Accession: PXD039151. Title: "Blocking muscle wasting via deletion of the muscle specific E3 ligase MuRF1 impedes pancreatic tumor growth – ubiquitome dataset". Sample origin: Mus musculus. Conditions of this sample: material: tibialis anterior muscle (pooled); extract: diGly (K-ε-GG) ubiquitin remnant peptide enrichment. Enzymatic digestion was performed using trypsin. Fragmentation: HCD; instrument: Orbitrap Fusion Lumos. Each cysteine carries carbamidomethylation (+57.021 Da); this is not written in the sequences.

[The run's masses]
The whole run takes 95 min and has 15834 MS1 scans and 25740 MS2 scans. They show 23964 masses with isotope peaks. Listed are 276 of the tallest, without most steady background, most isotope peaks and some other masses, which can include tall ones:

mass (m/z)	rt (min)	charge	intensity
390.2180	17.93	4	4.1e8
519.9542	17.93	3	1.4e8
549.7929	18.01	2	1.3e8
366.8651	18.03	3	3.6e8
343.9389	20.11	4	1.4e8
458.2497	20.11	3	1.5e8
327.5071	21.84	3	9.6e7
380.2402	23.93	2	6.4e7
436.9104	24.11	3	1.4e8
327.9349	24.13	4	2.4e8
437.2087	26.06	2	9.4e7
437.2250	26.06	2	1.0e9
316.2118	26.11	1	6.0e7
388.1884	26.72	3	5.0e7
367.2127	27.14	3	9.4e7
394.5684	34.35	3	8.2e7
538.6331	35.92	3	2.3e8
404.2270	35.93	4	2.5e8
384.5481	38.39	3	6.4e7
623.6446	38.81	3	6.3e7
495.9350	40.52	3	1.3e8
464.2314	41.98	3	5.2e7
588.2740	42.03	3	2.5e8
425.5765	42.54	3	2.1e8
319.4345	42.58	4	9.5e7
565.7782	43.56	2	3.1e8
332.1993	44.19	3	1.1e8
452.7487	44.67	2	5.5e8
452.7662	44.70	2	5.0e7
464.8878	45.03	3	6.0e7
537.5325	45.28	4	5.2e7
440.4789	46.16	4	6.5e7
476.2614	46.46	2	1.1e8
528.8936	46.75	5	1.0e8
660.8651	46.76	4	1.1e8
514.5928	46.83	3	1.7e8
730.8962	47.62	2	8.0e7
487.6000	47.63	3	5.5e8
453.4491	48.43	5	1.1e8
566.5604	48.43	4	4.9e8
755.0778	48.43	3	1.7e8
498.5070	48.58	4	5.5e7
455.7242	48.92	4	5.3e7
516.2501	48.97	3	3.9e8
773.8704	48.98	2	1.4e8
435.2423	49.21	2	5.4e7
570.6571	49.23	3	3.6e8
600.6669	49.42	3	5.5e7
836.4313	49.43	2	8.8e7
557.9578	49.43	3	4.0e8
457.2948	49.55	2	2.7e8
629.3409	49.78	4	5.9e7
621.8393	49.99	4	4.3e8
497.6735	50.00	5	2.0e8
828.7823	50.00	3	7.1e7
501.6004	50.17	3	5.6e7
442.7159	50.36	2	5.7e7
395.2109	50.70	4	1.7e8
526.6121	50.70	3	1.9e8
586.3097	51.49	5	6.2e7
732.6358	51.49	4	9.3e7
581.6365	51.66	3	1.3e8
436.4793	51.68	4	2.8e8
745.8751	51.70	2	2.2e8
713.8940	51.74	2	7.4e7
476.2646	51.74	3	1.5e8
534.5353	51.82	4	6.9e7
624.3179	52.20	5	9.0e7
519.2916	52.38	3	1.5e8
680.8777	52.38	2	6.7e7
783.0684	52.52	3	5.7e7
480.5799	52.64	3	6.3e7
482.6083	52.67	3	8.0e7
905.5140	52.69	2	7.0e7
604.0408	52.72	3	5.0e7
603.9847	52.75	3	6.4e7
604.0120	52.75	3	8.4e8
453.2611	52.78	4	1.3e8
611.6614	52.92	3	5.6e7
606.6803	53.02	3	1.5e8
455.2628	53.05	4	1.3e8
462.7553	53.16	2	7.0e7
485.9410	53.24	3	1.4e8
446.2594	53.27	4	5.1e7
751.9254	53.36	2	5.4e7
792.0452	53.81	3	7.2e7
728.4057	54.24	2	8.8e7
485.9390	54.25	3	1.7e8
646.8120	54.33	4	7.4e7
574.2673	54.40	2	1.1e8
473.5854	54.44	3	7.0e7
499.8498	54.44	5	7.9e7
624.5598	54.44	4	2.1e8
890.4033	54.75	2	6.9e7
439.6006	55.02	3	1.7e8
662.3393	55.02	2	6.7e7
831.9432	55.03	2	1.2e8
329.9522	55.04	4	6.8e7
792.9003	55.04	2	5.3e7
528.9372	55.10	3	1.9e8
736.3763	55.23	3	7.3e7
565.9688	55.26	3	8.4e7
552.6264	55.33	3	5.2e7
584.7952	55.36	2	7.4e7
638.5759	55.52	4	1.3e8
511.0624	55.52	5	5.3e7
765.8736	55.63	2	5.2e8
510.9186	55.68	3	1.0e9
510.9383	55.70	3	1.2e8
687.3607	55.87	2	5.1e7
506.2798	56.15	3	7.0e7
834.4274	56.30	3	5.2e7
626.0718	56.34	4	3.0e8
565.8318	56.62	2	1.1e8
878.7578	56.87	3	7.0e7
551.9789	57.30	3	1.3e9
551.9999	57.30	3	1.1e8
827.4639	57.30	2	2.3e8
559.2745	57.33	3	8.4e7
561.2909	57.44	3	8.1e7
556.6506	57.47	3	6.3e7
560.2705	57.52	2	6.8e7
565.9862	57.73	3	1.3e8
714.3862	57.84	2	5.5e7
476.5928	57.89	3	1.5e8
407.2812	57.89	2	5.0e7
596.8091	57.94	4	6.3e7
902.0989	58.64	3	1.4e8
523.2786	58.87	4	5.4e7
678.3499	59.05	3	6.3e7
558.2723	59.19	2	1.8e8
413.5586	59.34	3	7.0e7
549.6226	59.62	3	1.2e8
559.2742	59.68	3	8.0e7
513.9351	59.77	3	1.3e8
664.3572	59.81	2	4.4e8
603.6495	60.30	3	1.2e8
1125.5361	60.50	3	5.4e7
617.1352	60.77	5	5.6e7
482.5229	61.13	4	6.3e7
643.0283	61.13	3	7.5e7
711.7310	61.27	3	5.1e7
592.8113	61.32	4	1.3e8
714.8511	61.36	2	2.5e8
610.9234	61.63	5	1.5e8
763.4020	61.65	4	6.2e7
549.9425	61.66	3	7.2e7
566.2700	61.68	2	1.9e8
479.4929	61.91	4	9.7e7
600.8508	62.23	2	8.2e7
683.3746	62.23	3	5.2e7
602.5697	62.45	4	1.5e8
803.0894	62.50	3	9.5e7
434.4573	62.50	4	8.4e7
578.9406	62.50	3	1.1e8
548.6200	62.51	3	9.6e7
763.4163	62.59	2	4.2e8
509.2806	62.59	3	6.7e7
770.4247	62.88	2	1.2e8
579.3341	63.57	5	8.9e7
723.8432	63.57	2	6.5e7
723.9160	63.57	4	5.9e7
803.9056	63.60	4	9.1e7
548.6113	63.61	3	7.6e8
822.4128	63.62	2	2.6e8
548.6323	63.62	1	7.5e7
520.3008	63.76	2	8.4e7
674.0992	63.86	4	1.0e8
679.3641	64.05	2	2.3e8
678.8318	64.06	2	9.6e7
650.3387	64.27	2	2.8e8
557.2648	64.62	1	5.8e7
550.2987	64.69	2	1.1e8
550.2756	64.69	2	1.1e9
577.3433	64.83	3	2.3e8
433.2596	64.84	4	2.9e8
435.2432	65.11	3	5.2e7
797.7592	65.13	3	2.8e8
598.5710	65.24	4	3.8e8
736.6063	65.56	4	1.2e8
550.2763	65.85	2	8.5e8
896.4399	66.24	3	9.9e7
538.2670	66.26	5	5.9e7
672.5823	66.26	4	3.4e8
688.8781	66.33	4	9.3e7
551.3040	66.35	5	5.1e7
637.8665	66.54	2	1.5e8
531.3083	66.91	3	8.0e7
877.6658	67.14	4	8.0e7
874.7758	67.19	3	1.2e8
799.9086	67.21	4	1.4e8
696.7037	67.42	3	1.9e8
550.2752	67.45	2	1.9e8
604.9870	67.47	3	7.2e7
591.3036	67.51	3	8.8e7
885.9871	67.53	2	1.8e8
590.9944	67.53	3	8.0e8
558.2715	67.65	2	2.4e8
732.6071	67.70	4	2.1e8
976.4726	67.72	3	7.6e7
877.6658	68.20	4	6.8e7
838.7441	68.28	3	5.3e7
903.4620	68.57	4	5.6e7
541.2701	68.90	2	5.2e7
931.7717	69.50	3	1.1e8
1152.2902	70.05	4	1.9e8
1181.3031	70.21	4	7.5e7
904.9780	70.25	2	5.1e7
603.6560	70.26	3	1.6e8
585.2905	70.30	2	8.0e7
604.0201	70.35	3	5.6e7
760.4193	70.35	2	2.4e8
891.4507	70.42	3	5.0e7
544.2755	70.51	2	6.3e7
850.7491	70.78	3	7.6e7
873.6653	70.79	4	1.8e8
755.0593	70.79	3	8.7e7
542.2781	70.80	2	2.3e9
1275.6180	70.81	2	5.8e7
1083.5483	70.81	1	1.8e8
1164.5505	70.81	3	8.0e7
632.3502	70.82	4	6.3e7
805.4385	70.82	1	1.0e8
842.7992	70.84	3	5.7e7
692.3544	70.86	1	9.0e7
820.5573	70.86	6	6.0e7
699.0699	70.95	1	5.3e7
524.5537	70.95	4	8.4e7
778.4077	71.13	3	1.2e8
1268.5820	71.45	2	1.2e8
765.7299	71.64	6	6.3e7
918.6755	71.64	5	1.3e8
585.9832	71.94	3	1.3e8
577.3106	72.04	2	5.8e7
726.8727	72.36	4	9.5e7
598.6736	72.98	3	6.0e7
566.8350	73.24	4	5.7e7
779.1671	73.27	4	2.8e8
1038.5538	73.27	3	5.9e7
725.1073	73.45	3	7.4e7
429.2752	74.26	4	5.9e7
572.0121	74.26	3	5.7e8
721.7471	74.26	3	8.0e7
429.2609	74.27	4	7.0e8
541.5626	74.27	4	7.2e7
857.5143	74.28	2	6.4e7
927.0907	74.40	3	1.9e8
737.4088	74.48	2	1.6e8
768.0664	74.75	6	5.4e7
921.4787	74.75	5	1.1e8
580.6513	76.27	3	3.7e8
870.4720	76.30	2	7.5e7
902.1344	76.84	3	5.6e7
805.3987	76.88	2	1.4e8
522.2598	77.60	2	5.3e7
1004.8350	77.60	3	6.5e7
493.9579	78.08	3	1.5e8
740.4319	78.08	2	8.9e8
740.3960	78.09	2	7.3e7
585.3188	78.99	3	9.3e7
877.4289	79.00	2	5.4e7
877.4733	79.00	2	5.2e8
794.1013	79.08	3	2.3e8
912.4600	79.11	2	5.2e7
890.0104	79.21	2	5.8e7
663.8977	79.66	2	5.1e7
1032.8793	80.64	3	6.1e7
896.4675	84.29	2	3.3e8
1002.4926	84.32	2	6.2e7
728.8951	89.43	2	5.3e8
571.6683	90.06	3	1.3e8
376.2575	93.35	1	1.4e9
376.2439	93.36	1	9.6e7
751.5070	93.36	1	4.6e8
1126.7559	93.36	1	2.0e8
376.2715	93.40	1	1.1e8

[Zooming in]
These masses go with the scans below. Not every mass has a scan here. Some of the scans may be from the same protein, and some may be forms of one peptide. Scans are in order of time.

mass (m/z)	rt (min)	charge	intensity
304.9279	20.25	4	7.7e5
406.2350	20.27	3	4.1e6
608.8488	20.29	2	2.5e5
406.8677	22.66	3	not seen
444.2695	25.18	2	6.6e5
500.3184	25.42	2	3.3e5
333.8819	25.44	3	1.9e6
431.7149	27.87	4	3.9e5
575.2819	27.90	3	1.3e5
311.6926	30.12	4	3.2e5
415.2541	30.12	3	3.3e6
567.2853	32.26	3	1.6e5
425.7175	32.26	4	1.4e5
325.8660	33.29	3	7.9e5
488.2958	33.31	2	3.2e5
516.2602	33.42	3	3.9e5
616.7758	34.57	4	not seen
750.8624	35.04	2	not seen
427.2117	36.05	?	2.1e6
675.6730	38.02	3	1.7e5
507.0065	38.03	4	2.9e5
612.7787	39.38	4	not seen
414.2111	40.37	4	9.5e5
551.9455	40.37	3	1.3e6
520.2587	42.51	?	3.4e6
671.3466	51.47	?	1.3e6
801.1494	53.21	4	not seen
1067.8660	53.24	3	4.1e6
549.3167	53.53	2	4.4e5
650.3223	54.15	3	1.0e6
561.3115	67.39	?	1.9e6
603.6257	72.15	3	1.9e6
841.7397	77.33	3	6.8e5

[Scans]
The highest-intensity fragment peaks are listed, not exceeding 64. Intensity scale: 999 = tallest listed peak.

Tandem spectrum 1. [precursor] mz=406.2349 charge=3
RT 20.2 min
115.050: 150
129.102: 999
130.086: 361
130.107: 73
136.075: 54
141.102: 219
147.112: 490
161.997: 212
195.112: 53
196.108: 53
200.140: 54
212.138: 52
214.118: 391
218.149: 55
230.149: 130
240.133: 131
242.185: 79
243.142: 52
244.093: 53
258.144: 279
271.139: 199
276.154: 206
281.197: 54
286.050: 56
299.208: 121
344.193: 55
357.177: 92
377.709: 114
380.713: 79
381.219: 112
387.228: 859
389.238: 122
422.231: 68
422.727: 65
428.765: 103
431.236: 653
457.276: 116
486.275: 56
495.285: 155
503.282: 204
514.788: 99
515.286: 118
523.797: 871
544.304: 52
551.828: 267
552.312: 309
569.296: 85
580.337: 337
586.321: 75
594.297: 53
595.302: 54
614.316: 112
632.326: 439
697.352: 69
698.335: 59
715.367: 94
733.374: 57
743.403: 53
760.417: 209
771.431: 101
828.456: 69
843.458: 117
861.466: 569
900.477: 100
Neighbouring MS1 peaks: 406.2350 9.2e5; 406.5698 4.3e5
Assignment: LK[GG]TKENLEK
Chance of being right: 99%
Alternatives: none close
From: Caveolae-associated protein 1 (Cavin1, O54724)
Ions assigned:
y1: 147.112
y2: 276.154
y3: 389.238
y4: 503.282
y5: 632.326
y6: 760.417
y6++: 380.713
y7: 861.466
y7++: 431.236
b3: 457.276
b6: 828.456
y1-H2O: 129.102
y1-NH3: 130.086
y2-H2O: 258.144
y4-H2O++: 243.142
y5-H2O: 614.316
y7-H2O: 843.458
y7-H2O++: 422.231
y7-NH3++: 422.727
internal-ENL: 357.177

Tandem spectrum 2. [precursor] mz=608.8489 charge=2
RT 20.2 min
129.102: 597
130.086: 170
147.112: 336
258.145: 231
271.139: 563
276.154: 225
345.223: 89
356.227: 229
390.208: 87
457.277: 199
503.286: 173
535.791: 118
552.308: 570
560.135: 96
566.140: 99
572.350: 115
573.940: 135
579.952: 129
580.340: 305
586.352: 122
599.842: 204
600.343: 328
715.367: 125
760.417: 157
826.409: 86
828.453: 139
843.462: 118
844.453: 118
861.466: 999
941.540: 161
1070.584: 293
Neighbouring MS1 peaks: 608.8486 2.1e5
The same neutral mass as scan 1, at another charge and at about the same time. Recurring here: that scan's b3, b6, y1, y2, y4, y6 and y7.
Assignment: LK[GG]TKENLEK
Chance of being right: 99%
Alternatives: none close
From: Caveolae-associated protein 1 (Cavin1, O54724)
Ions assigned:
y1: 147.112
y2: 276.154
y4: 503.286
y6: 760.417
y7: 861.466
y8++: 552.308
b2: 356.227
b3: 457.277
b6: 828.453
b7: 941.540
b8: 1070.584
b8++: 535.791
y1-H2O: 129.102
y1-NH3: 130.086
y2-H2O: 258.145
y7-H2O: 843.462
y7-NH3: 844.453
prec-H2O++: 599.842
prec-NH3++: 600.343

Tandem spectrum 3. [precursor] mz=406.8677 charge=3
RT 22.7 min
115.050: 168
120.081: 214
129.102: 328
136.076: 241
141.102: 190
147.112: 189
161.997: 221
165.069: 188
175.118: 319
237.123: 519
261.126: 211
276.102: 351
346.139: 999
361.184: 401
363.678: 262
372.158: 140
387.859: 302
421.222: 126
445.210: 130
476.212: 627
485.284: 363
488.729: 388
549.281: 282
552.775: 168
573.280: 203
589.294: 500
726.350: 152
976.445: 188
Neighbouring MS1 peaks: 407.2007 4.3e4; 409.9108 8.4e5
Assignment: K[GG]SYHIDADR
Chance of being right: 99%
Alternatives: none close
From: AMP deaminase 1 (Ampd1, Q3V1D3)
Ions assigned:
y1: 175.118
y3: 361.184
y4: 476.212
y5: 589.294
y6: 726.350
y6++: 363.678
y7++: 445.210
y8: 976.445
y8++: 488.729
imm(Y): 136.076

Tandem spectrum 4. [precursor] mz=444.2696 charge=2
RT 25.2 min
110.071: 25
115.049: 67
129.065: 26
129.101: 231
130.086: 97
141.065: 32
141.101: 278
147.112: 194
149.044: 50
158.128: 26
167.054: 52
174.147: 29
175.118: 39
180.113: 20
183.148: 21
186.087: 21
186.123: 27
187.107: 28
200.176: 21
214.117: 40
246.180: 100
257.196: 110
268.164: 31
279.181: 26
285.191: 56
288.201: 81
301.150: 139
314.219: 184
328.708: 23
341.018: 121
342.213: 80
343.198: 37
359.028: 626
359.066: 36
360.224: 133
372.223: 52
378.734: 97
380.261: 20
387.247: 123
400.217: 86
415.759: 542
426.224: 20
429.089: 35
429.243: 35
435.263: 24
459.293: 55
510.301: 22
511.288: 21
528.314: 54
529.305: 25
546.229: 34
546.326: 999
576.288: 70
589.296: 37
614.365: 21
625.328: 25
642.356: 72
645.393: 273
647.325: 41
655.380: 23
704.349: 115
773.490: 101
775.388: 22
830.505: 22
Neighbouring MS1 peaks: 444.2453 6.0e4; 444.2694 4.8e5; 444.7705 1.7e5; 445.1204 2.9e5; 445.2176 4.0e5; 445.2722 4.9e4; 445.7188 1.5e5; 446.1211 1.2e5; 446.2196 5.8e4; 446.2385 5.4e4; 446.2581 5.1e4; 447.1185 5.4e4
Assignment: K[GG]VSVNVK
Chance of being right: 99%
Alternatives: none close
From: Caveolae-associated protein 1 (Cavin1, O54724)
Ions assigned:
y1: 147.112
y2: 246.180
y3: 360.224
y4: 459.293
y5: 546.326
y6: 645.393
b2: 342.213
b3: 429.243
b4: 528.314
b5: 642.356
y1-H2O: 129.101
y1-NH3: 130.086
y3-NH3: 343.198
b4-H2O: 510.301
b4-NH3: 511.288
b5-NH3: 625.328
a2: 314.219
a5: 614.365
prec-H2O++: 435.263
internal-SVN: 301.150
internal-VSVN: 400.217

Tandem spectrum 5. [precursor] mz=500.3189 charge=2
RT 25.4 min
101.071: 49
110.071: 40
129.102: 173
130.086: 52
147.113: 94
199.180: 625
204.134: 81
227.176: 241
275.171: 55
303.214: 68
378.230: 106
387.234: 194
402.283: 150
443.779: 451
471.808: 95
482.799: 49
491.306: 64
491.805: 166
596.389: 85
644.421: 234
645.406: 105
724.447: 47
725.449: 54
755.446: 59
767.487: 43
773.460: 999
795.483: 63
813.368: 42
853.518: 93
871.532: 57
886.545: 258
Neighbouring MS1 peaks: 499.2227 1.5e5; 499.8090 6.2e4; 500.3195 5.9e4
Assignment: LLEK[GG]VRK
Chance of being right: 99%
Alternatives: none close
From: Caveolae-associated protein 1 (Cavin1, O54724) (or a close relative)
Ions assigned:
y1: 147.113
y2: 303.214
y3: 402.283
y4: 644.421
y5: 773.460
y5++: 387.234
y6: 886.545
y6++: 443.779
b2: 227.176
b6: 853.518
y1-H2O: 129.102
y1-NH3: 130.086
y5-H2O: 755.446
y5-H2O++: 378.230
a2: 199.180
prec-H2O++: 491.306
prec-NH3++: 491.805
Further peaks fit a co-eluting peptide: RLVVQQAGK [z=2] - y2 204.134, y3 275.171, b5 596.389, b6 724.447, b7 795.483

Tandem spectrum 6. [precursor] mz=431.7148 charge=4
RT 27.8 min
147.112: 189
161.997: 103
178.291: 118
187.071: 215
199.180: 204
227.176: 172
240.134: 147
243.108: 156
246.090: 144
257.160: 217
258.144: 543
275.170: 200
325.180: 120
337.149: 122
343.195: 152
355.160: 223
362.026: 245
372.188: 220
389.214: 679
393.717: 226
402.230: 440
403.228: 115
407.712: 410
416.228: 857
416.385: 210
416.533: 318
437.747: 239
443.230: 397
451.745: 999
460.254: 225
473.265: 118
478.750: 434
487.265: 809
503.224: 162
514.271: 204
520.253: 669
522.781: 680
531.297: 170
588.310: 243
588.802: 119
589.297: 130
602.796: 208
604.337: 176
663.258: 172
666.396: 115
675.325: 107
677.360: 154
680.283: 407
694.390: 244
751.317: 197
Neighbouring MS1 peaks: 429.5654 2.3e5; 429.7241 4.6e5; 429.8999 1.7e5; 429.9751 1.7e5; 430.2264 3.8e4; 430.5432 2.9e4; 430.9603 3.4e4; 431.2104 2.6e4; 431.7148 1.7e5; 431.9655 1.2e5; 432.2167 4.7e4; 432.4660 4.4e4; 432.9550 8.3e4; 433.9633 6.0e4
Assignment: KVDTHIHAAACMNQK
Chance of being right: 99%
Alternatives: none close
From: AMP deaminase 1 (Ampd1, Q3V1D3) (or a close relative)
Ions assigned:
y1: 147.112
y2: 275.170
y3: 389.214
y4: 520.253
y5: 680.283
y6: 751.317
b3: 343.195
b6: 694.390
b7++: 416.228
b8++: 451.745
b9++: 487.265
b9+++: 325.180
b10++: 522.781
b11++: 602.796
y2-H2O: 257.160
y2-NH3: 258.144
y3-NH3: 372.188
y4-NH3: 503.224
y5-NH3: 663.258
b6-NH3: 677.360
b7-NH3++: 407.712
b8-NH3++: 443.230
b9-NH3++: 478.750
b10-NH3++: 514.271
a6: 666.396
internal-NQ: 243.108
internal-MN: 246.090

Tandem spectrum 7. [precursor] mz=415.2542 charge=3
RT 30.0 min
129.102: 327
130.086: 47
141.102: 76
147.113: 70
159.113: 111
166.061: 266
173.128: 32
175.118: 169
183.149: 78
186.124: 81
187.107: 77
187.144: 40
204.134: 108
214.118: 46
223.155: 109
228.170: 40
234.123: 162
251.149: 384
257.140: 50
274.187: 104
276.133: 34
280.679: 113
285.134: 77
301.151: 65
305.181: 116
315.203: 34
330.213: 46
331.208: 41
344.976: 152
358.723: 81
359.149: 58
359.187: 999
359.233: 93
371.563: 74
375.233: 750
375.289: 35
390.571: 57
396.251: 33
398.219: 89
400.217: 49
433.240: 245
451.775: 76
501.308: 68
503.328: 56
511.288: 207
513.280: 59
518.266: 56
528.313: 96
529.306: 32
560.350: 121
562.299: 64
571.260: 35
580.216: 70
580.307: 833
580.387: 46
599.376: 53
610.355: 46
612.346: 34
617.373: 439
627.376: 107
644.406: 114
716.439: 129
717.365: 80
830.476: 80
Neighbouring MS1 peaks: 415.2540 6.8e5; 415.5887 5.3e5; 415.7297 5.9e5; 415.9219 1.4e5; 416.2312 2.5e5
Assignment: KVSVNVK[GG]TVR
Chance of being right: 99%
Alternatives: none close
From: Caveolae-associated protein 1 (Cavin1, O54724)
Ions assigned:
y1: 175.118
y2: 274.187
y3: 375.233
y4: 617.373
y5: 716.439
y5++: 358.723
y6: 830.476
b2: 228.170
b3: 315.203
b5: 528.313
b6: 627.376
b5-NH3: 511.288
b6-NH3: 610.355
internal-SVN: 301.151
internal-VSVN: 400.217
Further peaks fit a co-eluting peptide: IHFGATGK [z=2] - y1 147.113, y2 204.134, b2 251.149, y3 305.181, b3 398.219, y5 433.240, y6 580.307, y7 717.365

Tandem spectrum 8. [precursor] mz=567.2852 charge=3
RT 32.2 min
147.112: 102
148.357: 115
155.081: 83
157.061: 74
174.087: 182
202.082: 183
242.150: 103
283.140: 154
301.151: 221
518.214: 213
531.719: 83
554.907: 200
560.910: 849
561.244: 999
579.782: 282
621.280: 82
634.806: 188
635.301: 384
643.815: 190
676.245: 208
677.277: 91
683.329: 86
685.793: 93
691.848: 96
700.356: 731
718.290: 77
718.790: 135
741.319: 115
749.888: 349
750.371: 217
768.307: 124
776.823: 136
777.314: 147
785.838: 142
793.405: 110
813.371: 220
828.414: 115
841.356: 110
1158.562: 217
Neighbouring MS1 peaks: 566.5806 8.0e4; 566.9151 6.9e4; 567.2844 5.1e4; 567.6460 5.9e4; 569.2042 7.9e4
Assignment: NSVLQCGISHEEKAK
Chance of being right: 99%
Alternatives: none close
From: AMP deaminase 1 (Ampd1, Q3V1D3)
Ions assigned:
y1: 147.112
y7: 828.414
y10: 1158.562
y10++: 579.782
y11++: 643.815
y12++: 700.356
y13++: 749.888
y14++: 793.405
b2: 202.082
b3: 301.151
y11-H2O++: 634.806
y11-NH3++: 635.301
y12-NH3++: 691.848
b3-H2O: 283.140
a2: 174.087
internal-LQ: 242.150

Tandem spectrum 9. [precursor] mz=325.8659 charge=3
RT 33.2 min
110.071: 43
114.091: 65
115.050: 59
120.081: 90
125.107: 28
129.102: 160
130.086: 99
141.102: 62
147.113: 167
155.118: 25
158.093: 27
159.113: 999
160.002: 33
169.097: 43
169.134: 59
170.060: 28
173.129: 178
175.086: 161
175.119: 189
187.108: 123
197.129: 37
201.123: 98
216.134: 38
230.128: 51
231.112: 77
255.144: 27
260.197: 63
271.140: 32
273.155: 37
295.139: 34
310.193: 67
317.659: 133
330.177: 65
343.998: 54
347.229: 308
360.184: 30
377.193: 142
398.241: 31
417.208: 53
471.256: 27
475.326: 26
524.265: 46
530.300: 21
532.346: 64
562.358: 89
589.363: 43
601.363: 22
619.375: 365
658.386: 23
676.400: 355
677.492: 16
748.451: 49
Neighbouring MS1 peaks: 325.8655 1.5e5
Assignment: LSVSK[GG]SLK
Chance of being right: 99%
Alternatives: none close
From: Caveolae-associated protein 1 (Cavin1, O54724)
Ions assigned:
y1: 147.113
y2: 260.197
y3: 347.229
y4: 589.363
y5: 676.400
b2: 201.123
y1-H2O: 129.102
y1-NH3: 130.086
y5-H2O: 658.386
a2: 173.129
internal-SK[GG]S: 417.208

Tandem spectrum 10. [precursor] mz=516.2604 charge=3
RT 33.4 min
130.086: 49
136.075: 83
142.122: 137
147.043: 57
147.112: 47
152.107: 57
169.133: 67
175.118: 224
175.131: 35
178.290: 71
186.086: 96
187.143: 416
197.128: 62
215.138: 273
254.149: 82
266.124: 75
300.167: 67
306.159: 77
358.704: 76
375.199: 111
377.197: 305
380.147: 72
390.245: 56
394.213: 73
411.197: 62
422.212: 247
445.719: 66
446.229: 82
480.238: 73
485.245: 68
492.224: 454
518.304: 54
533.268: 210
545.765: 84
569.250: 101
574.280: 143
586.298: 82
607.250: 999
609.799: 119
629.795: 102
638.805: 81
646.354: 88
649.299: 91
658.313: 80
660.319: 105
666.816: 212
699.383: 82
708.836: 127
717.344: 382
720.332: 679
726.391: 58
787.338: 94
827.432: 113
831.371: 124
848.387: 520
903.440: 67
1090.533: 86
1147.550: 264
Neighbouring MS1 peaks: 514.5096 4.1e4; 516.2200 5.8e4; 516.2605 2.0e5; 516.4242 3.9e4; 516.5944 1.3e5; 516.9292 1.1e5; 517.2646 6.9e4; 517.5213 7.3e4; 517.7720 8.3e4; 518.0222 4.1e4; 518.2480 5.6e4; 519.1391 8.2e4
Assignment: LTGQGK[GG]QIDDAMR
Chance of being right: 99%
Alternatives: none close
From: AMP deaminase 1 (Ampd1, Q3V1D3)
Ions assigned:
y1: 175.118
y2: 306.159
y3: 377.197
y4: 492.224
y5: 607.250
y6: 720.332
y7: 848.387
y8: 1090.533
y8++: 545.765
y9: 1147.550
y9++: 574.280
y11++: 666.816
y12++: 717.344
b2: 215.138
b6: 699.383
b7: 827.432
y7-NH3: 831.371
y10-NH3++: 629.795
y11-NH3++: 658.313
y12-NH3++: 708.836
b2-H2O: 197.128
b3-H2O: 254.149
a2: 187.143
internal-GQ: 186.086
internal-GK[GG]: 300.167
internal-GQGK[GG]: 485.245

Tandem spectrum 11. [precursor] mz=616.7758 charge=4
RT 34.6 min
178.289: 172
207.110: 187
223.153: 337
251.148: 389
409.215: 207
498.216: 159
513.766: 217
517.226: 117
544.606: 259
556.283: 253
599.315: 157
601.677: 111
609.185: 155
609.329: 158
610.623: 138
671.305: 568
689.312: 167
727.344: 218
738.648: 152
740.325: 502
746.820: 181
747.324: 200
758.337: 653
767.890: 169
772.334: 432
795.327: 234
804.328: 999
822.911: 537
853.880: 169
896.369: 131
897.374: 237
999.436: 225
Assignment: HITGFDSVDDESKHSGHM[Oxidation]FSSK
Chance of being right: 90%
Alternatives: none close
From: AMP deaminase 1 (Ampd1, Q3V1D3)
Ions assigned:
y8: 896.369
y9++: 517.226
y12++: 689.312
y13++: 746.820
y13+++: 498.216
y14++: 804.328
y15++: 853.880
y16++: 897.374
y20+++: 738.648
b2: 251.148
b4: 409.215
b5: 556.283
b6: 671.305
b7: 758.337
y14-CH4SO++: 772.334
y14-H2O++: 795.327
b7-H2O: 740.325
a2: 223.153
y13++ 13C: 747.324

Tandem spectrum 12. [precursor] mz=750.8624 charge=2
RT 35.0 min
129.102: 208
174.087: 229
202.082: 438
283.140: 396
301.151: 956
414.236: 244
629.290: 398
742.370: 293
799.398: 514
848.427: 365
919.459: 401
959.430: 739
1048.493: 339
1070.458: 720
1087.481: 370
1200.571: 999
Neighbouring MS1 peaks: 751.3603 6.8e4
Relative to scan 8, this peptide measures about 199.12 Da lighter. Shared peaks include that scan's b2 and b3. Shifted by that mass: scan 8's y7 to 629.290 (y5 here), y10 to 959.430 (y8 here).
Assignment: NSVLQCGISHEEK
Chance of being right: 99%
Alternatives: none close
From: AMP deaminase 1 (Ampd1, Q3V1D3)
Ions assigned:
y5: 629.290
y6: 742.370
y7: 799.398
y8: 959.430
y9: 1087.481
y10: 1200.571
b2: 202.082
b3: 301.151
b4: 414.236
y1-H2O: 129.102
y9-NH3: 1070.458
b3-H2O: 283.140
a2: 174.087

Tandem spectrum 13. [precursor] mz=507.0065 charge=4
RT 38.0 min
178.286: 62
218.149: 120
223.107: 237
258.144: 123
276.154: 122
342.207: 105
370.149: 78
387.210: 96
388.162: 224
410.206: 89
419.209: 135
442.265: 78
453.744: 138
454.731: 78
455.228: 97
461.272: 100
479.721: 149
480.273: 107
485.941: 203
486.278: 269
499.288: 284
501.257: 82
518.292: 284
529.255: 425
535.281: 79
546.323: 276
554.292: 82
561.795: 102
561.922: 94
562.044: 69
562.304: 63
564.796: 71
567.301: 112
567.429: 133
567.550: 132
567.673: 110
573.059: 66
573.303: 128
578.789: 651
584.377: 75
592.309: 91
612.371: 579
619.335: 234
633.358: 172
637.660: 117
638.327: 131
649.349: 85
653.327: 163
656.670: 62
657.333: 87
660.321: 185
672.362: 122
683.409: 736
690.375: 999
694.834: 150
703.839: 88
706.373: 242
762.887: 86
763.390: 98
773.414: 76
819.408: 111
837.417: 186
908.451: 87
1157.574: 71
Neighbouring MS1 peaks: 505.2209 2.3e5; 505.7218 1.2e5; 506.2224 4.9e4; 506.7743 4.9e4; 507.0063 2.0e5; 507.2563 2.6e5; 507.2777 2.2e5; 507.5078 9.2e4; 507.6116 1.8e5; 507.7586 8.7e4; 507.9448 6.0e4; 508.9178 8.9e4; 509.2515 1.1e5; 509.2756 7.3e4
Assignment: SYHIDADRVVYSTK[GG]EK
Chance of being right: 99%
Alternatives: none close
From: AMP deaminase 1 (Ampd1, Q3V1D3)
Ions assigned:
y2: 276.154
y3: 518.292
y4: 619.335
y5: 706.373
y12++: 762.887
y14+++: 592.309
b3: 388.162
b8++: 479.721
b9++: 529.255
b10++: 578.789
b11++: 660.321
b12++: 703.839
y2-H2O: 258.144
b3-H2O: 370.149
b12-H2O++: 694.834
a2: 223.107
y12++ 13C: 763.390
Further peaks fit a co-eluting peptide: KAEIGIAM[Oxidation]GSGTAVAK [z=3] - y2 218.149, b4 442.265, b5 499.288, y6 546.323, b6 612.371, y7 633.358, b7 683.409, y8 690.375, y9 837.417, y10 908.451

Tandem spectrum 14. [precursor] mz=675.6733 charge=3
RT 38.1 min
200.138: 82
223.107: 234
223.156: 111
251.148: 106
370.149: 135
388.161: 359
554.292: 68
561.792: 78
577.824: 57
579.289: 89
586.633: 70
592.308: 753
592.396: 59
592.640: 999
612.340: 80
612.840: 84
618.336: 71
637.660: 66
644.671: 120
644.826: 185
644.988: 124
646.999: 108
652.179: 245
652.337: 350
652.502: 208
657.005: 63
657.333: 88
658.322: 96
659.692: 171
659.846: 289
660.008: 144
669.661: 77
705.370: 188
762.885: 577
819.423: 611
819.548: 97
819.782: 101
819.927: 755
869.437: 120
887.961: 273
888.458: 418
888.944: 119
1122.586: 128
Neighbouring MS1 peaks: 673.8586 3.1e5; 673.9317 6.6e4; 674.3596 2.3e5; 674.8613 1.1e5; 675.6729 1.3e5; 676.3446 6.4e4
Same neutral mass as scan 13, at another charge and at about the same time. The peaks in common include that scan's b3, y12++ and y14+++.
Assignment: SYHIDADRVVYSTK[GG]EK
Chance of being right: 55%
Alternatives: SYHIDADRVVYSTKEK[GG] (confidence 30%)
From: AMP deaminase 1 (Ampd1, Q3V1D3)
Ions assigned (best match):
y6: 869.437
y9++: 612.340
y11++: 705.370
y12++: 762.885
y13++: 819.423
y14++: 887.961
y14+++: 592.308
b3: 388.161
b3-H2O: 370.149
a2: 223.107
prec-H2O+++: 669.661
y14+++ 13C: 592.640
y9++ 13C: 612.840
y13++ 13C: 819.927
y14++ 13C: 888.458

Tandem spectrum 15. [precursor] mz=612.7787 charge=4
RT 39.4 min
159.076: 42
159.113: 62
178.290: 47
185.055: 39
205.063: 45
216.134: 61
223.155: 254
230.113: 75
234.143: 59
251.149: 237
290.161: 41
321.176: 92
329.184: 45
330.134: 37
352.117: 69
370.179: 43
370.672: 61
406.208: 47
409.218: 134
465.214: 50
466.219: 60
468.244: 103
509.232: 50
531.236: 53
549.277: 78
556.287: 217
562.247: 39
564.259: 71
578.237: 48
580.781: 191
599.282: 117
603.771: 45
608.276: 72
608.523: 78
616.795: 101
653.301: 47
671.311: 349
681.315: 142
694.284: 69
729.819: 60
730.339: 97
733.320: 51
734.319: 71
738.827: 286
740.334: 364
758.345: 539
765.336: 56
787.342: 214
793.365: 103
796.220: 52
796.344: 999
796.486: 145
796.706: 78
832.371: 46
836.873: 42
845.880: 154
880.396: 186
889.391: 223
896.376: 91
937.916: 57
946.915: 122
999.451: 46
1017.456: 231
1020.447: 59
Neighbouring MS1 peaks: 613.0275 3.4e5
Against scan 11, the neutral mass is about 15.99 Da lighter. Shared peaks include that scan's b2, b4, b5, b6 and b7. Moved by the same mass, divided by the ion's charge: that scan's y8 to 880.396, y9++ to 509.232, y12++ to 681.315, y13++ to 738.827, y14++ to 796.344.
Assignment: HITGFDSVDDESKHSGHMFSSK
Chance of being right: 99%
Alternatives: none close
From: AMP deaminase 1 (Ampd1, Q3V1D3)
Ions assigned:
y2: 234.143
y3: 321.176
y4: 468.244
y5: 599.282
y7: 793.365
y8: 880.396
y9: 1017.456
y9++: 509.232
y11++: 616.795
y12++: 681.315
y13++: 738.827
y14++: 796.344
y14+++: 531.236
y15++: 845.880
y15+++: 564.259
y16++: 889.391
y18++: 1020.447
y20+++: 733.320
b2: 251.149
b4: 409.218
b5: 556.287
b6: 671.311
b7: 758.345
y2-H2O: 216.134
y9-H2O: 999.451
y13-H2O++: 729.819
y14-H2O++: 787.342
y15-H2O++: 836.873
b6-H2O: 653.301
b7-H2O: 740.334
b7-H2O++: 370.672
a2: 223.155
prec-H2O++++: 608.276
prec-NH3++++: 608.523
internal-TG: 159.076

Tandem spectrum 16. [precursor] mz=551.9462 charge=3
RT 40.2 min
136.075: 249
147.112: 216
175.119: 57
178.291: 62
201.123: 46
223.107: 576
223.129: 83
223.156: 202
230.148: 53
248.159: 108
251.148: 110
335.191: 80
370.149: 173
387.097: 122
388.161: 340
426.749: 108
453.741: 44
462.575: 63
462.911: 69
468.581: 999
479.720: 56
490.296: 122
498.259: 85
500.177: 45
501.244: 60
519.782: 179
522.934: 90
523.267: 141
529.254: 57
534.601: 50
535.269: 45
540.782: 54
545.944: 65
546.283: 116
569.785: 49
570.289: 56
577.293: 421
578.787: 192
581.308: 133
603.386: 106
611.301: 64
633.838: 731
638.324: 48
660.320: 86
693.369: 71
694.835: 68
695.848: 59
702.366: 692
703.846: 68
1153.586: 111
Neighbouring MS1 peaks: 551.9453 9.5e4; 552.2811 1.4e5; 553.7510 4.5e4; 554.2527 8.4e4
Against scan 13, the neutral mass is about 371.18 Da lighter. Recurring here: scan 13's b3, b8++, b9++, b10++, b11++ and b12++. Shifted by that mass, divided by the ion's charge: scan 13's y3 to 147.112 (y1 here), y4 to 248.159 (y2 here), y5 to 335.191 (y3 here), y12++ to 577.293 (y10++ here), y14+++ to 468.581 (y12+++ here).
Assignment: SYHIDADRVVYSTK
Chance of being right: 99%
Alternatives: none close
From: AMP deaminase 1 (Ampd1, Q3V1D3)
Ions assigned:
y1: 147.112
y2: 248.159
y3: 335.191
y4: 498.259
y7++: 426.749
y9++: 519.782
y10: 1153.586
y10++: 577.293
y11++: 633.838
y12++: 702.366
y12+++: 468.581
y13+++: 522.934
b3: 388.161
b4: 501.244
b8++: 479.720
b9++: 529.254
b10++: 578.787
b11++: 660.320
b12++: 703.846
y2-H2O: 230.148
y12-H2O++: 693.369
b3-H2O: 370.149
b10-H2O++: 569.785
b12-H2O++: 694.835
a2: 223.107
prec-H2O+++: 545.944
internal-HI-CO: 223.156
internal-HI: 251.148
imm(Y): 136.075
y13+++ 13C: 523.267
prec-H2O+++ 13C: 546.283
b10-H2O++ 13C: 570.289

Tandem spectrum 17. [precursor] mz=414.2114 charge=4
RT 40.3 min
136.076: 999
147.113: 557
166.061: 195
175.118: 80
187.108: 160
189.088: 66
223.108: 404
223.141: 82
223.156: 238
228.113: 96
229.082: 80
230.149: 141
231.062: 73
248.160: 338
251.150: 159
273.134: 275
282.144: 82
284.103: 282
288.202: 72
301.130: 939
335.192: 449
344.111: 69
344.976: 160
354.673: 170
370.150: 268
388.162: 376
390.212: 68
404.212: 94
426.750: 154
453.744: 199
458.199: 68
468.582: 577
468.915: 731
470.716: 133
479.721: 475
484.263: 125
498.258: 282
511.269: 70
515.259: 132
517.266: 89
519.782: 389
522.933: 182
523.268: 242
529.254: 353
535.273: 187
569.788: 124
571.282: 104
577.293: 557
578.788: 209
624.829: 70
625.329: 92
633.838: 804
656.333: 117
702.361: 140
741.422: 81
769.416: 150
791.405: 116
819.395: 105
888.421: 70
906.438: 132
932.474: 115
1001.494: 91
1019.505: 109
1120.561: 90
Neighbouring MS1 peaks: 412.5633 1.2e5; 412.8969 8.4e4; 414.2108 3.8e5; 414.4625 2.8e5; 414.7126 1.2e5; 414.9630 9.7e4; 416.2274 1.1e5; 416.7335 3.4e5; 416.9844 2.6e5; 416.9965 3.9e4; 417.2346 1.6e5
The same neutral mass as scan 16, in a different charge state and at about the same time. The peaks in common include that scan's y4, y7++, y9++, y10++, y11++, y12++, y12+++ and y13+++.
Assignment: SYHIDADRVVYSTK
Chance of being right: 99%
Alternatives: none close
From: AMP deaminase 1 (Ampd1, Q3V1D3)
Ions assigned:
y1: 147.113
y2: 248.160
y3: 335.192
y4: 498.258
y7++: 426.750
y8++: 484.263
y9++: 519.782
y10++: 577.293
y11++: 633.838
y12++: 702.361
y12+++: 468.582
y13+++: 522.933
b3: 388.162
b8++: 479.721
b9++: 529.254
b10++: 578.788
y2-H2O: 230.149
y9-NH3++: 511.269
y11-H2O++: 624.829
y11-NH3++: 625.329
b3-H2O: 370.150
b8-H2O++: 470.716
b10-H2O++: 569.788
a2: 223.108
internal-ST: 189.088
internal-HI-CO: 223.156
internal-HI: 251.150
internal-YH-CO: 273.134
internal-YH: 301.130
internal-DADR: 458.199
imm(Y): 136.076
y12+++ 13C: 468.915
y13+++ 13C: 523.268

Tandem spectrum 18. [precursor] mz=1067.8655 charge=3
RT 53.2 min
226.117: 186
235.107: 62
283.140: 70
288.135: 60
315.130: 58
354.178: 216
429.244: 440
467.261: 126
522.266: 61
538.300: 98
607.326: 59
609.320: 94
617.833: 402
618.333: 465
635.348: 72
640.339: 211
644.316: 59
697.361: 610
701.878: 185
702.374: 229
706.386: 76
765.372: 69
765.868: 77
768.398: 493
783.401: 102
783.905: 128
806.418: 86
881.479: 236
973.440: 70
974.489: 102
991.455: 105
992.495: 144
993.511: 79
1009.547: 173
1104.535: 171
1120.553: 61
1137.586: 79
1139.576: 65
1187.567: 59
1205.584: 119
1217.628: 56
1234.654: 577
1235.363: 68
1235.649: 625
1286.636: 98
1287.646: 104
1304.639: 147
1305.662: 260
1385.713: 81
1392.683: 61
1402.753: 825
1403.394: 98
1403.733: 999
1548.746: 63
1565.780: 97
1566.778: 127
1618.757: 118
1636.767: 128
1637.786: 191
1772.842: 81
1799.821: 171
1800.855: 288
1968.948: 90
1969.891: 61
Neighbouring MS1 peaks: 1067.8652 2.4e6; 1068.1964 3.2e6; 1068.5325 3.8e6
Assignment: FSASSTVSSHITVSSSAYPAPQQLAGPNPGQK
Chance of being right: 90%
Alternatives: none close
From: Myotilin (Myot, Q9JIF9)
Ions assigned:
y4: 429.244
y6: 640.339
y7: 697.361
y8: 768.398
y9: 881.479
y10: 1009.547
y11: 1137.586
y12: 1234.654
y12++: 617.833
y14: 1402.753
y14++: 701.878
y15: 1565.780
y15++: 783.401
b2: 235.107
b10: 991.455
b11: 1104.535
b12: 1205.584
b13: 1304.639
b17: 1636.767
b18: 1799.821
y11-NH3: 1120.553
y12-NH3: 1217.628
y12-NH3++: 609.320
y14-NH3: 1385.713
b3-H2O: 288.135
b10-H2O: 973.440
b12-H2O: 1187.567
b13-H2O: 1286.636
b17-H2O: 1618.757
internal-PQ: 226.117
internal-PGQ: 283.140
internal-PQQ: 354.178
internal-PQQL: 467.261
internal-PAPQQ: 522.266
internal-PQQLA: 538.300
internal-PAPQQL: 635.348
y12++ 13C: 618.333
y14++ 13C: 702.374
y15++ 13C: 783.905
y12 13C: 1235.649
b13-H2O 13C: 1287.646
y15 13C: 1566.778

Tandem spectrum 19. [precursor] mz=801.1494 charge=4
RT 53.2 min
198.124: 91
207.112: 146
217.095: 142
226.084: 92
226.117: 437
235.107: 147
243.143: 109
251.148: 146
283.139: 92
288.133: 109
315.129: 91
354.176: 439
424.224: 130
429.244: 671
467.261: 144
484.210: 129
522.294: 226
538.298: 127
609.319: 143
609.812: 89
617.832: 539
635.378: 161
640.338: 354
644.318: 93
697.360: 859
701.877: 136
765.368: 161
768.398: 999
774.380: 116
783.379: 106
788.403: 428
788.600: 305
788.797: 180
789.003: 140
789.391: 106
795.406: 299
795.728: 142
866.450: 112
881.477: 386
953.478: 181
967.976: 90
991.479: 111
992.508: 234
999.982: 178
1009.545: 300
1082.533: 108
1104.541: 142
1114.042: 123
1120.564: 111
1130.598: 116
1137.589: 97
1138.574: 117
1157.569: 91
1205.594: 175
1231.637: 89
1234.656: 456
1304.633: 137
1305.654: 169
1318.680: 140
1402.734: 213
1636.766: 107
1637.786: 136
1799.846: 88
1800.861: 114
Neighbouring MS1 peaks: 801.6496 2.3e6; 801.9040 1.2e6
Same neutral mass as scan 18, at another charge and at about the same time. The peaks in common include scan 18's y8, y9, y10, y11, y12, y12++, y14 and y14++.
Assignment: FSASSTVSSHITVSSSAYPAPQQLAGPNPGQK
Chance of being right: 90%
Alternatives: none close
From: Myotilin (Myot, Q9JIF9)
Ions assigned:
y4: 429.244
y6: 640.338
y7: 697.360
y8: 768.398
y9: 881.477
y10: 1009.545
y11: 1137.589
y12: 1234.656
y12++: 617.832
y14: 1402.734
y14++: 701.877
b2: 235.107
b11: 1104.541
b12: 1205.594
b13: 1304.633
b16++: 783.379
b17: 1636.766
b18: 1799.846
y10-NH3: 992.508
y11-NH3: 1120.564
y12-NH3++: 609.319
b2-H2O: 217.095
b3-H2O: 288.133
b16-H2O++: 774.380
a2: 207.112
internal-PQ-CO: 198.124
internal-PQ: 226.117
internal-HI: 251.148
internal-PGQ: 283.139
internal-PQQ: 354.176
internal-PQQL: 467.261
internal-PQQLA: 538.298
b18 13C: 1800.861

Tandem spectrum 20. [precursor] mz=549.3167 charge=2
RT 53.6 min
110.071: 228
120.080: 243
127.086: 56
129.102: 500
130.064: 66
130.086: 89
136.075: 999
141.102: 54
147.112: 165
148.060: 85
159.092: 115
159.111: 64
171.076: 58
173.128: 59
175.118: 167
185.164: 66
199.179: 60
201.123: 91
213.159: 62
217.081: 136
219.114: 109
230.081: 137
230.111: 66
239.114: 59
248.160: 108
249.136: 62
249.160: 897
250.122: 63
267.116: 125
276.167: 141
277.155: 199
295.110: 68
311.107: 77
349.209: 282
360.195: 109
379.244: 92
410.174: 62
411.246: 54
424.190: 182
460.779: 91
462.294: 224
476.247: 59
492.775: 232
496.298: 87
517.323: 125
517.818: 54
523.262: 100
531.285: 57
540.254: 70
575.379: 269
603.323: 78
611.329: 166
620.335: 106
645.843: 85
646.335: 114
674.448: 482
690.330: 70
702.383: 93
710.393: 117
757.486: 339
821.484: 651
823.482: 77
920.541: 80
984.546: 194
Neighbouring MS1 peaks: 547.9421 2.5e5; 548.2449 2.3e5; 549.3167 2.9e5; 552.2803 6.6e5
Assignment: LYM[Oxidation]VLITTK
Chance of being right: 99%
Alternatives: none close
From: Coatomer subunit delta (Arcn1, Q5XJY5)
Ions assigned:
y1: 147.112
y2: 248.160
y3: 349.209
y4: 462.294
y5: 575.379
y6: 674.448
y7: 821.484
y7++: 411.246
y8: 984.546
y8++: 492.775
b2: 277.155
b3: 424.190
b4: 523.262
y1-H2O: 129.102
y1-NH3: 130.086
y7-CH4SO: 757.486
y7-CH4SO++: 379.244
y8-CH4SO++: 460.779
b3-CH4SO: 360.195
a2: 249.160
prec-CH4SO++: 517.323
internal-VL-CO: 185.164
internal-VL: 213.159
internal-YM[Oxidation]: 311.107
internal-YM[Oxidation]V: 410.174
imm(Y): 136.075

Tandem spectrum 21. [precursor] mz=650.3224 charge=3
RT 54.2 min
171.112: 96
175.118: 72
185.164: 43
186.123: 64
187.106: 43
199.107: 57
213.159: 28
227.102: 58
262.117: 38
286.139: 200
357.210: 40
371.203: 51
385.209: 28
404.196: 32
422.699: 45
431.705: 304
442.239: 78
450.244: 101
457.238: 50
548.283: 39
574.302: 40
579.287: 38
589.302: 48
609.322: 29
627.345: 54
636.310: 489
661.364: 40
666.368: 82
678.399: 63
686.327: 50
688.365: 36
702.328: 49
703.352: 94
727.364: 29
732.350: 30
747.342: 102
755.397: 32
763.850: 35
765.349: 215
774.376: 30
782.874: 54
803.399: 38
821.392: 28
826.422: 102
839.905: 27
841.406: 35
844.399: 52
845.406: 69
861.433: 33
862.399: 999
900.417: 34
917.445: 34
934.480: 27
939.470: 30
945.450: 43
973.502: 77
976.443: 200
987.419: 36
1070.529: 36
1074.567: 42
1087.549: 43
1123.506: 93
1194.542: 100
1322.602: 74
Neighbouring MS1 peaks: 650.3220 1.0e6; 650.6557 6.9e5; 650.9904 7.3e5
Assignment: GLDVK[GG]QAFNPEGEFQR
Chance of being right: 99%
Alternatives: none close
From: Myotilin (Myot, Q9JIF9)
Ions assigned:
y1: 175.118
y3: 450.244
y4: 579.287
y5: 636.310
y6: 765.349
y7: 862.399
y7++: 431.705
y8: 976.443
y9: 1123.506
y10: 1194.542
y11: 1322.602
y12++: 782.874
b2: 171.112
b3: 286.139
b4: 385.209
b5: 627.345
b6: 755.397
b8: 973.502
b9: 1087.549
y6-H2O: 747.342
y7-H2O: 844.399
y7-H2O++: 422.699
y12-NH3++: 774.376
b9-NH3: 1070.529
a4: 357.210
internal-PE-CO: 199.107
internal-PE: 227.102
internal-FN: 262.117
internal-K[GG]Q: 371.203
internal-K[GG]QA: 442.239
internal-DVK[GG]: 457.238
internal-K[GG]QAF: 589.302
Further peaks fit a co-eluting peptide: RYDLLCLYYHEPVSSDKVSQK [z=4] - b4 548.283, b5 661.364, b6 821.392, b7 934.480, y10 1074.567

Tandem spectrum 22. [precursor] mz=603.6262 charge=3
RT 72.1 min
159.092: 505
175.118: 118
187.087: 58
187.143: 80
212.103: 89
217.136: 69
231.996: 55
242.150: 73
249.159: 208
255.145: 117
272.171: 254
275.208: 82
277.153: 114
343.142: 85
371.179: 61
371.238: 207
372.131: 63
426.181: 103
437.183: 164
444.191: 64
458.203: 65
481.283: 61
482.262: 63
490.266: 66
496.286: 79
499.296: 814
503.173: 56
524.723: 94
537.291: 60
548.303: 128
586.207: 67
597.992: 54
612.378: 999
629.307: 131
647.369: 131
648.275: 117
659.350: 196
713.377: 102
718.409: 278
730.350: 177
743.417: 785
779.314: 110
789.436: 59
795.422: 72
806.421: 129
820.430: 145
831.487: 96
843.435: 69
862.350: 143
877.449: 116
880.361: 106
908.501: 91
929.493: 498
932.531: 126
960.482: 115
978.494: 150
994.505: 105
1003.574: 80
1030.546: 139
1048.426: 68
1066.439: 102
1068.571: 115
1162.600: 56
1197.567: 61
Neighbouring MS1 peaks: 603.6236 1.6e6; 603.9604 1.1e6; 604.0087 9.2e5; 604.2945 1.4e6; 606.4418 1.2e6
Assignment: IYCPNMTWMIQVPR
Chance of being right: 99%
Alternatives: none close
From: AMP deaminase 1 (Ampd1, Q3V1D3)
Ions assigned:
y1: 175.118
y2: 272.171
y3: 371.238
y4: 499.296
y5: 612.378
y6: 743.417
y7: 929.493
y8: 1030.546
b2: 277.153
b3: 437.183
b5: 648.275
b6: 779.314
b7: 880.361
b8: 1066.439
y2-NH3: 255.145
y4-H2O: 481.283
y4-NH3: 482.262
y10-H2O++: 629.307
b7-H2O: 862.350
b8-H2O: 1048.426
a2: 249.159
internal-PN: 212.103
internal-IQ: 242.150
internal-PNM: 343.142
internal-CPN: 372.131
internal-PNMT: 444.191
internal-CPNM: 503.173
imm(W): 159.092

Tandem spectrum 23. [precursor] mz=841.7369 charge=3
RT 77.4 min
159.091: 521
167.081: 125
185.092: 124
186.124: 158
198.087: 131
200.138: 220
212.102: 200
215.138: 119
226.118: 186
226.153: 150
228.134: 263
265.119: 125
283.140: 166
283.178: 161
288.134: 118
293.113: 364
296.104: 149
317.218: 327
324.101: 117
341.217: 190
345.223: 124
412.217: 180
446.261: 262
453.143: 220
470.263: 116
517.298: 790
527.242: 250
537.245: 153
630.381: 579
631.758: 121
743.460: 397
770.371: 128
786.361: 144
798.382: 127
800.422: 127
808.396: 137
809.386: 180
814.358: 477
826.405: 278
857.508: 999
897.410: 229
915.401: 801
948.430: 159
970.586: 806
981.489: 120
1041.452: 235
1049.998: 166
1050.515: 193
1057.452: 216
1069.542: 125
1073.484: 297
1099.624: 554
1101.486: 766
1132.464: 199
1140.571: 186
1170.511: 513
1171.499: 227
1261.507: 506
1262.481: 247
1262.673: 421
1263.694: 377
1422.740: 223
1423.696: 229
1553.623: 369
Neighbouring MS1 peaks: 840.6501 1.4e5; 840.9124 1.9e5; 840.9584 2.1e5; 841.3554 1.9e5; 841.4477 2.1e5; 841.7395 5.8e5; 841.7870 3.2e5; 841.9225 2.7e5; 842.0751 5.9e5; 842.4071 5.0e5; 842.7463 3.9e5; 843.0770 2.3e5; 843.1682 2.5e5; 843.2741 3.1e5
Assignment: MAYRYETWCYELNLIAEGLK
Chance of being right: 99%
Alternatives: none close
From: AMP deaminase 1 (Ampd1, Q3V1D3)
Ions assigned:
y3: 317.218
y4: 446.261
y5: 517.298
y6: 630.381
y7: 743.460
y8: 857.508
y9: 970.586
y10: 1099.624
y12: 1422.740
b6: 814.358
b7: 915.401
b8: 1101.486
b9: 1261.507
b11: 1553.623
b7-H2O: 897.410
a6: 786.361
a8: 1073.484
internal-LN-CO: 200.138
internal-LN: 228.134
internal-YE-CO: 265.119
internal-TW: 288.134
internal-YE: 293.113
internal-CY-CO: 296.104
internal-CY: 324.101
internal-LNL: 341.217
internal-CYE: 453.143
internal-ELNL: 470.263
imm(W): 159.091

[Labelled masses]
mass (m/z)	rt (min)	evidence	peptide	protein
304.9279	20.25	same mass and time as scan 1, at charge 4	LK[GG]TKENLEK	Cavin1
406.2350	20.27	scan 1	LK[GG]TKENLEK	Cavin1
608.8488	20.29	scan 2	LK[GG]TKENLEK	Cavin1
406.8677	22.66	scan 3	K[GG]SYHIDADR	Ampd1
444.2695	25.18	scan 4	K[GG]VSVNVK	Cavin1
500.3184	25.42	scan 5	LLEK[GG]VRK	Cavin1 (or a close relative)
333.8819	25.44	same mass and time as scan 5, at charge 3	LLEK[GG]VRK	Cavin1 (or a close relative)
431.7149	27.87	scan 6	KVDTHIHAAACMNQK	Ampd1 (or a close relative)
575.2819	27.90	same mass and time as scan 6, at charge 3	KVDTHIHAAACMNQK	Ampd1 (or a close relative)
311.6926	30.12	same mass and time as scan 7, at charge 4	KVSVNVK[GG]TVR	Cavin1
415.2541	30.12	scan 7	KVSVNVK[GG]TVR	Cavin1
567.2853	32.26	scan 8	NSVLQCGISHEEKAK	Ampd1
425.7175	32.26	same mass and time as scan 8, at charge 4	NSVLQCGISHEEKAK	Ampd1
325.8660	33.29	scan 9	LSVSK[GG]SLK	Cavin1
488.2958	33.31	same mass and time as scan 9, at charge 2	LSVSK[GG]SLK	Cavin1
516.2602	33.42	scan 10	LTGQGK[GG]QIDDAMR	Ampd1
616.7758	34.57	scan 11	HITGFDSVDDESKHSGHM[Oxidation]FSSK	Ampd1
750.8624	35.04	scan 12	NSVLQCGISHEEK	Ampd1
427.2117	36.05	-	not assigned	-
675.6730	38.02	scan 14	SYHIDADRVVYSTK[GG]EK (site uncertain)	Ampd1
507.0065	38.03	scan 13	SYHIDADRVVYSTK[GG]EK	Ampd1
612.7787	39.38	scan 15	HITGFDSVDDESKHSGHMFSSK	Ampd1
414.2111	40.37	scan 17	SYHIDADRVVYSTK	Ampd1
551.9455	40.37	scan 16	SYHIDADRVVYSTK	Ampd1
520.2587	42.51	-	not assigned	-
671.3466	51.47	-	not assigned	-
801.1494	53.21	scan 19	FSASSTVSSHITVSSSAYPAPQQLAGPNPGQK	Myot
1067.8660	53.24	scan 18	FSASSTVSSHITVSSSAYPAPQQLAGPNPGQK	Myot
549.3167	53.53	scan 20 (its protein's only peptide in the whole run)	LYM[Oxidation]VLITTK	Arcn1 (rests on one peptide)
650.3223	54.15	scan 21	GLDVK[GG]QAFNPEGEFQR	Myot
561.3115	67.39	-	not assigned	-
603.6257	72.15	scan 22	IYCPNMTWMIQVPR	Ampd1
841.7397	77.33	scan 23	MAYRYETWCYELNLIAEGLK	Ampd1

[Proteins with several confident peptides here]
- Scans 1, 2, 4, 5, 7 and 9: 5 peptides of Caveolae-associated protein 1 (Cavin1, O54724). These scans cover residues 112-127, 168-175 and 259-267 of its 392 residues. 1 of the peptides could also come from a close relative.
- Scans 3, 6, 8, 10, 11, 12, 13, 14, 15, 16, 17, 22 and 23: 10 peptides of AMP deaminase 1 (Ampd1, Q3V1D3). These scans cover residues 6-18, 297-311, 319-335, 446-459, 503-524, 683-697 and 723-742 of its 745 residues. 1 of the peptides could also come from a close relative.
- Scans 18, 19 and 21: 2 peptides of Myotilin (Myot, Q9JIF9). These scans cover residues 52-83 and 468-483 of its 496 residues.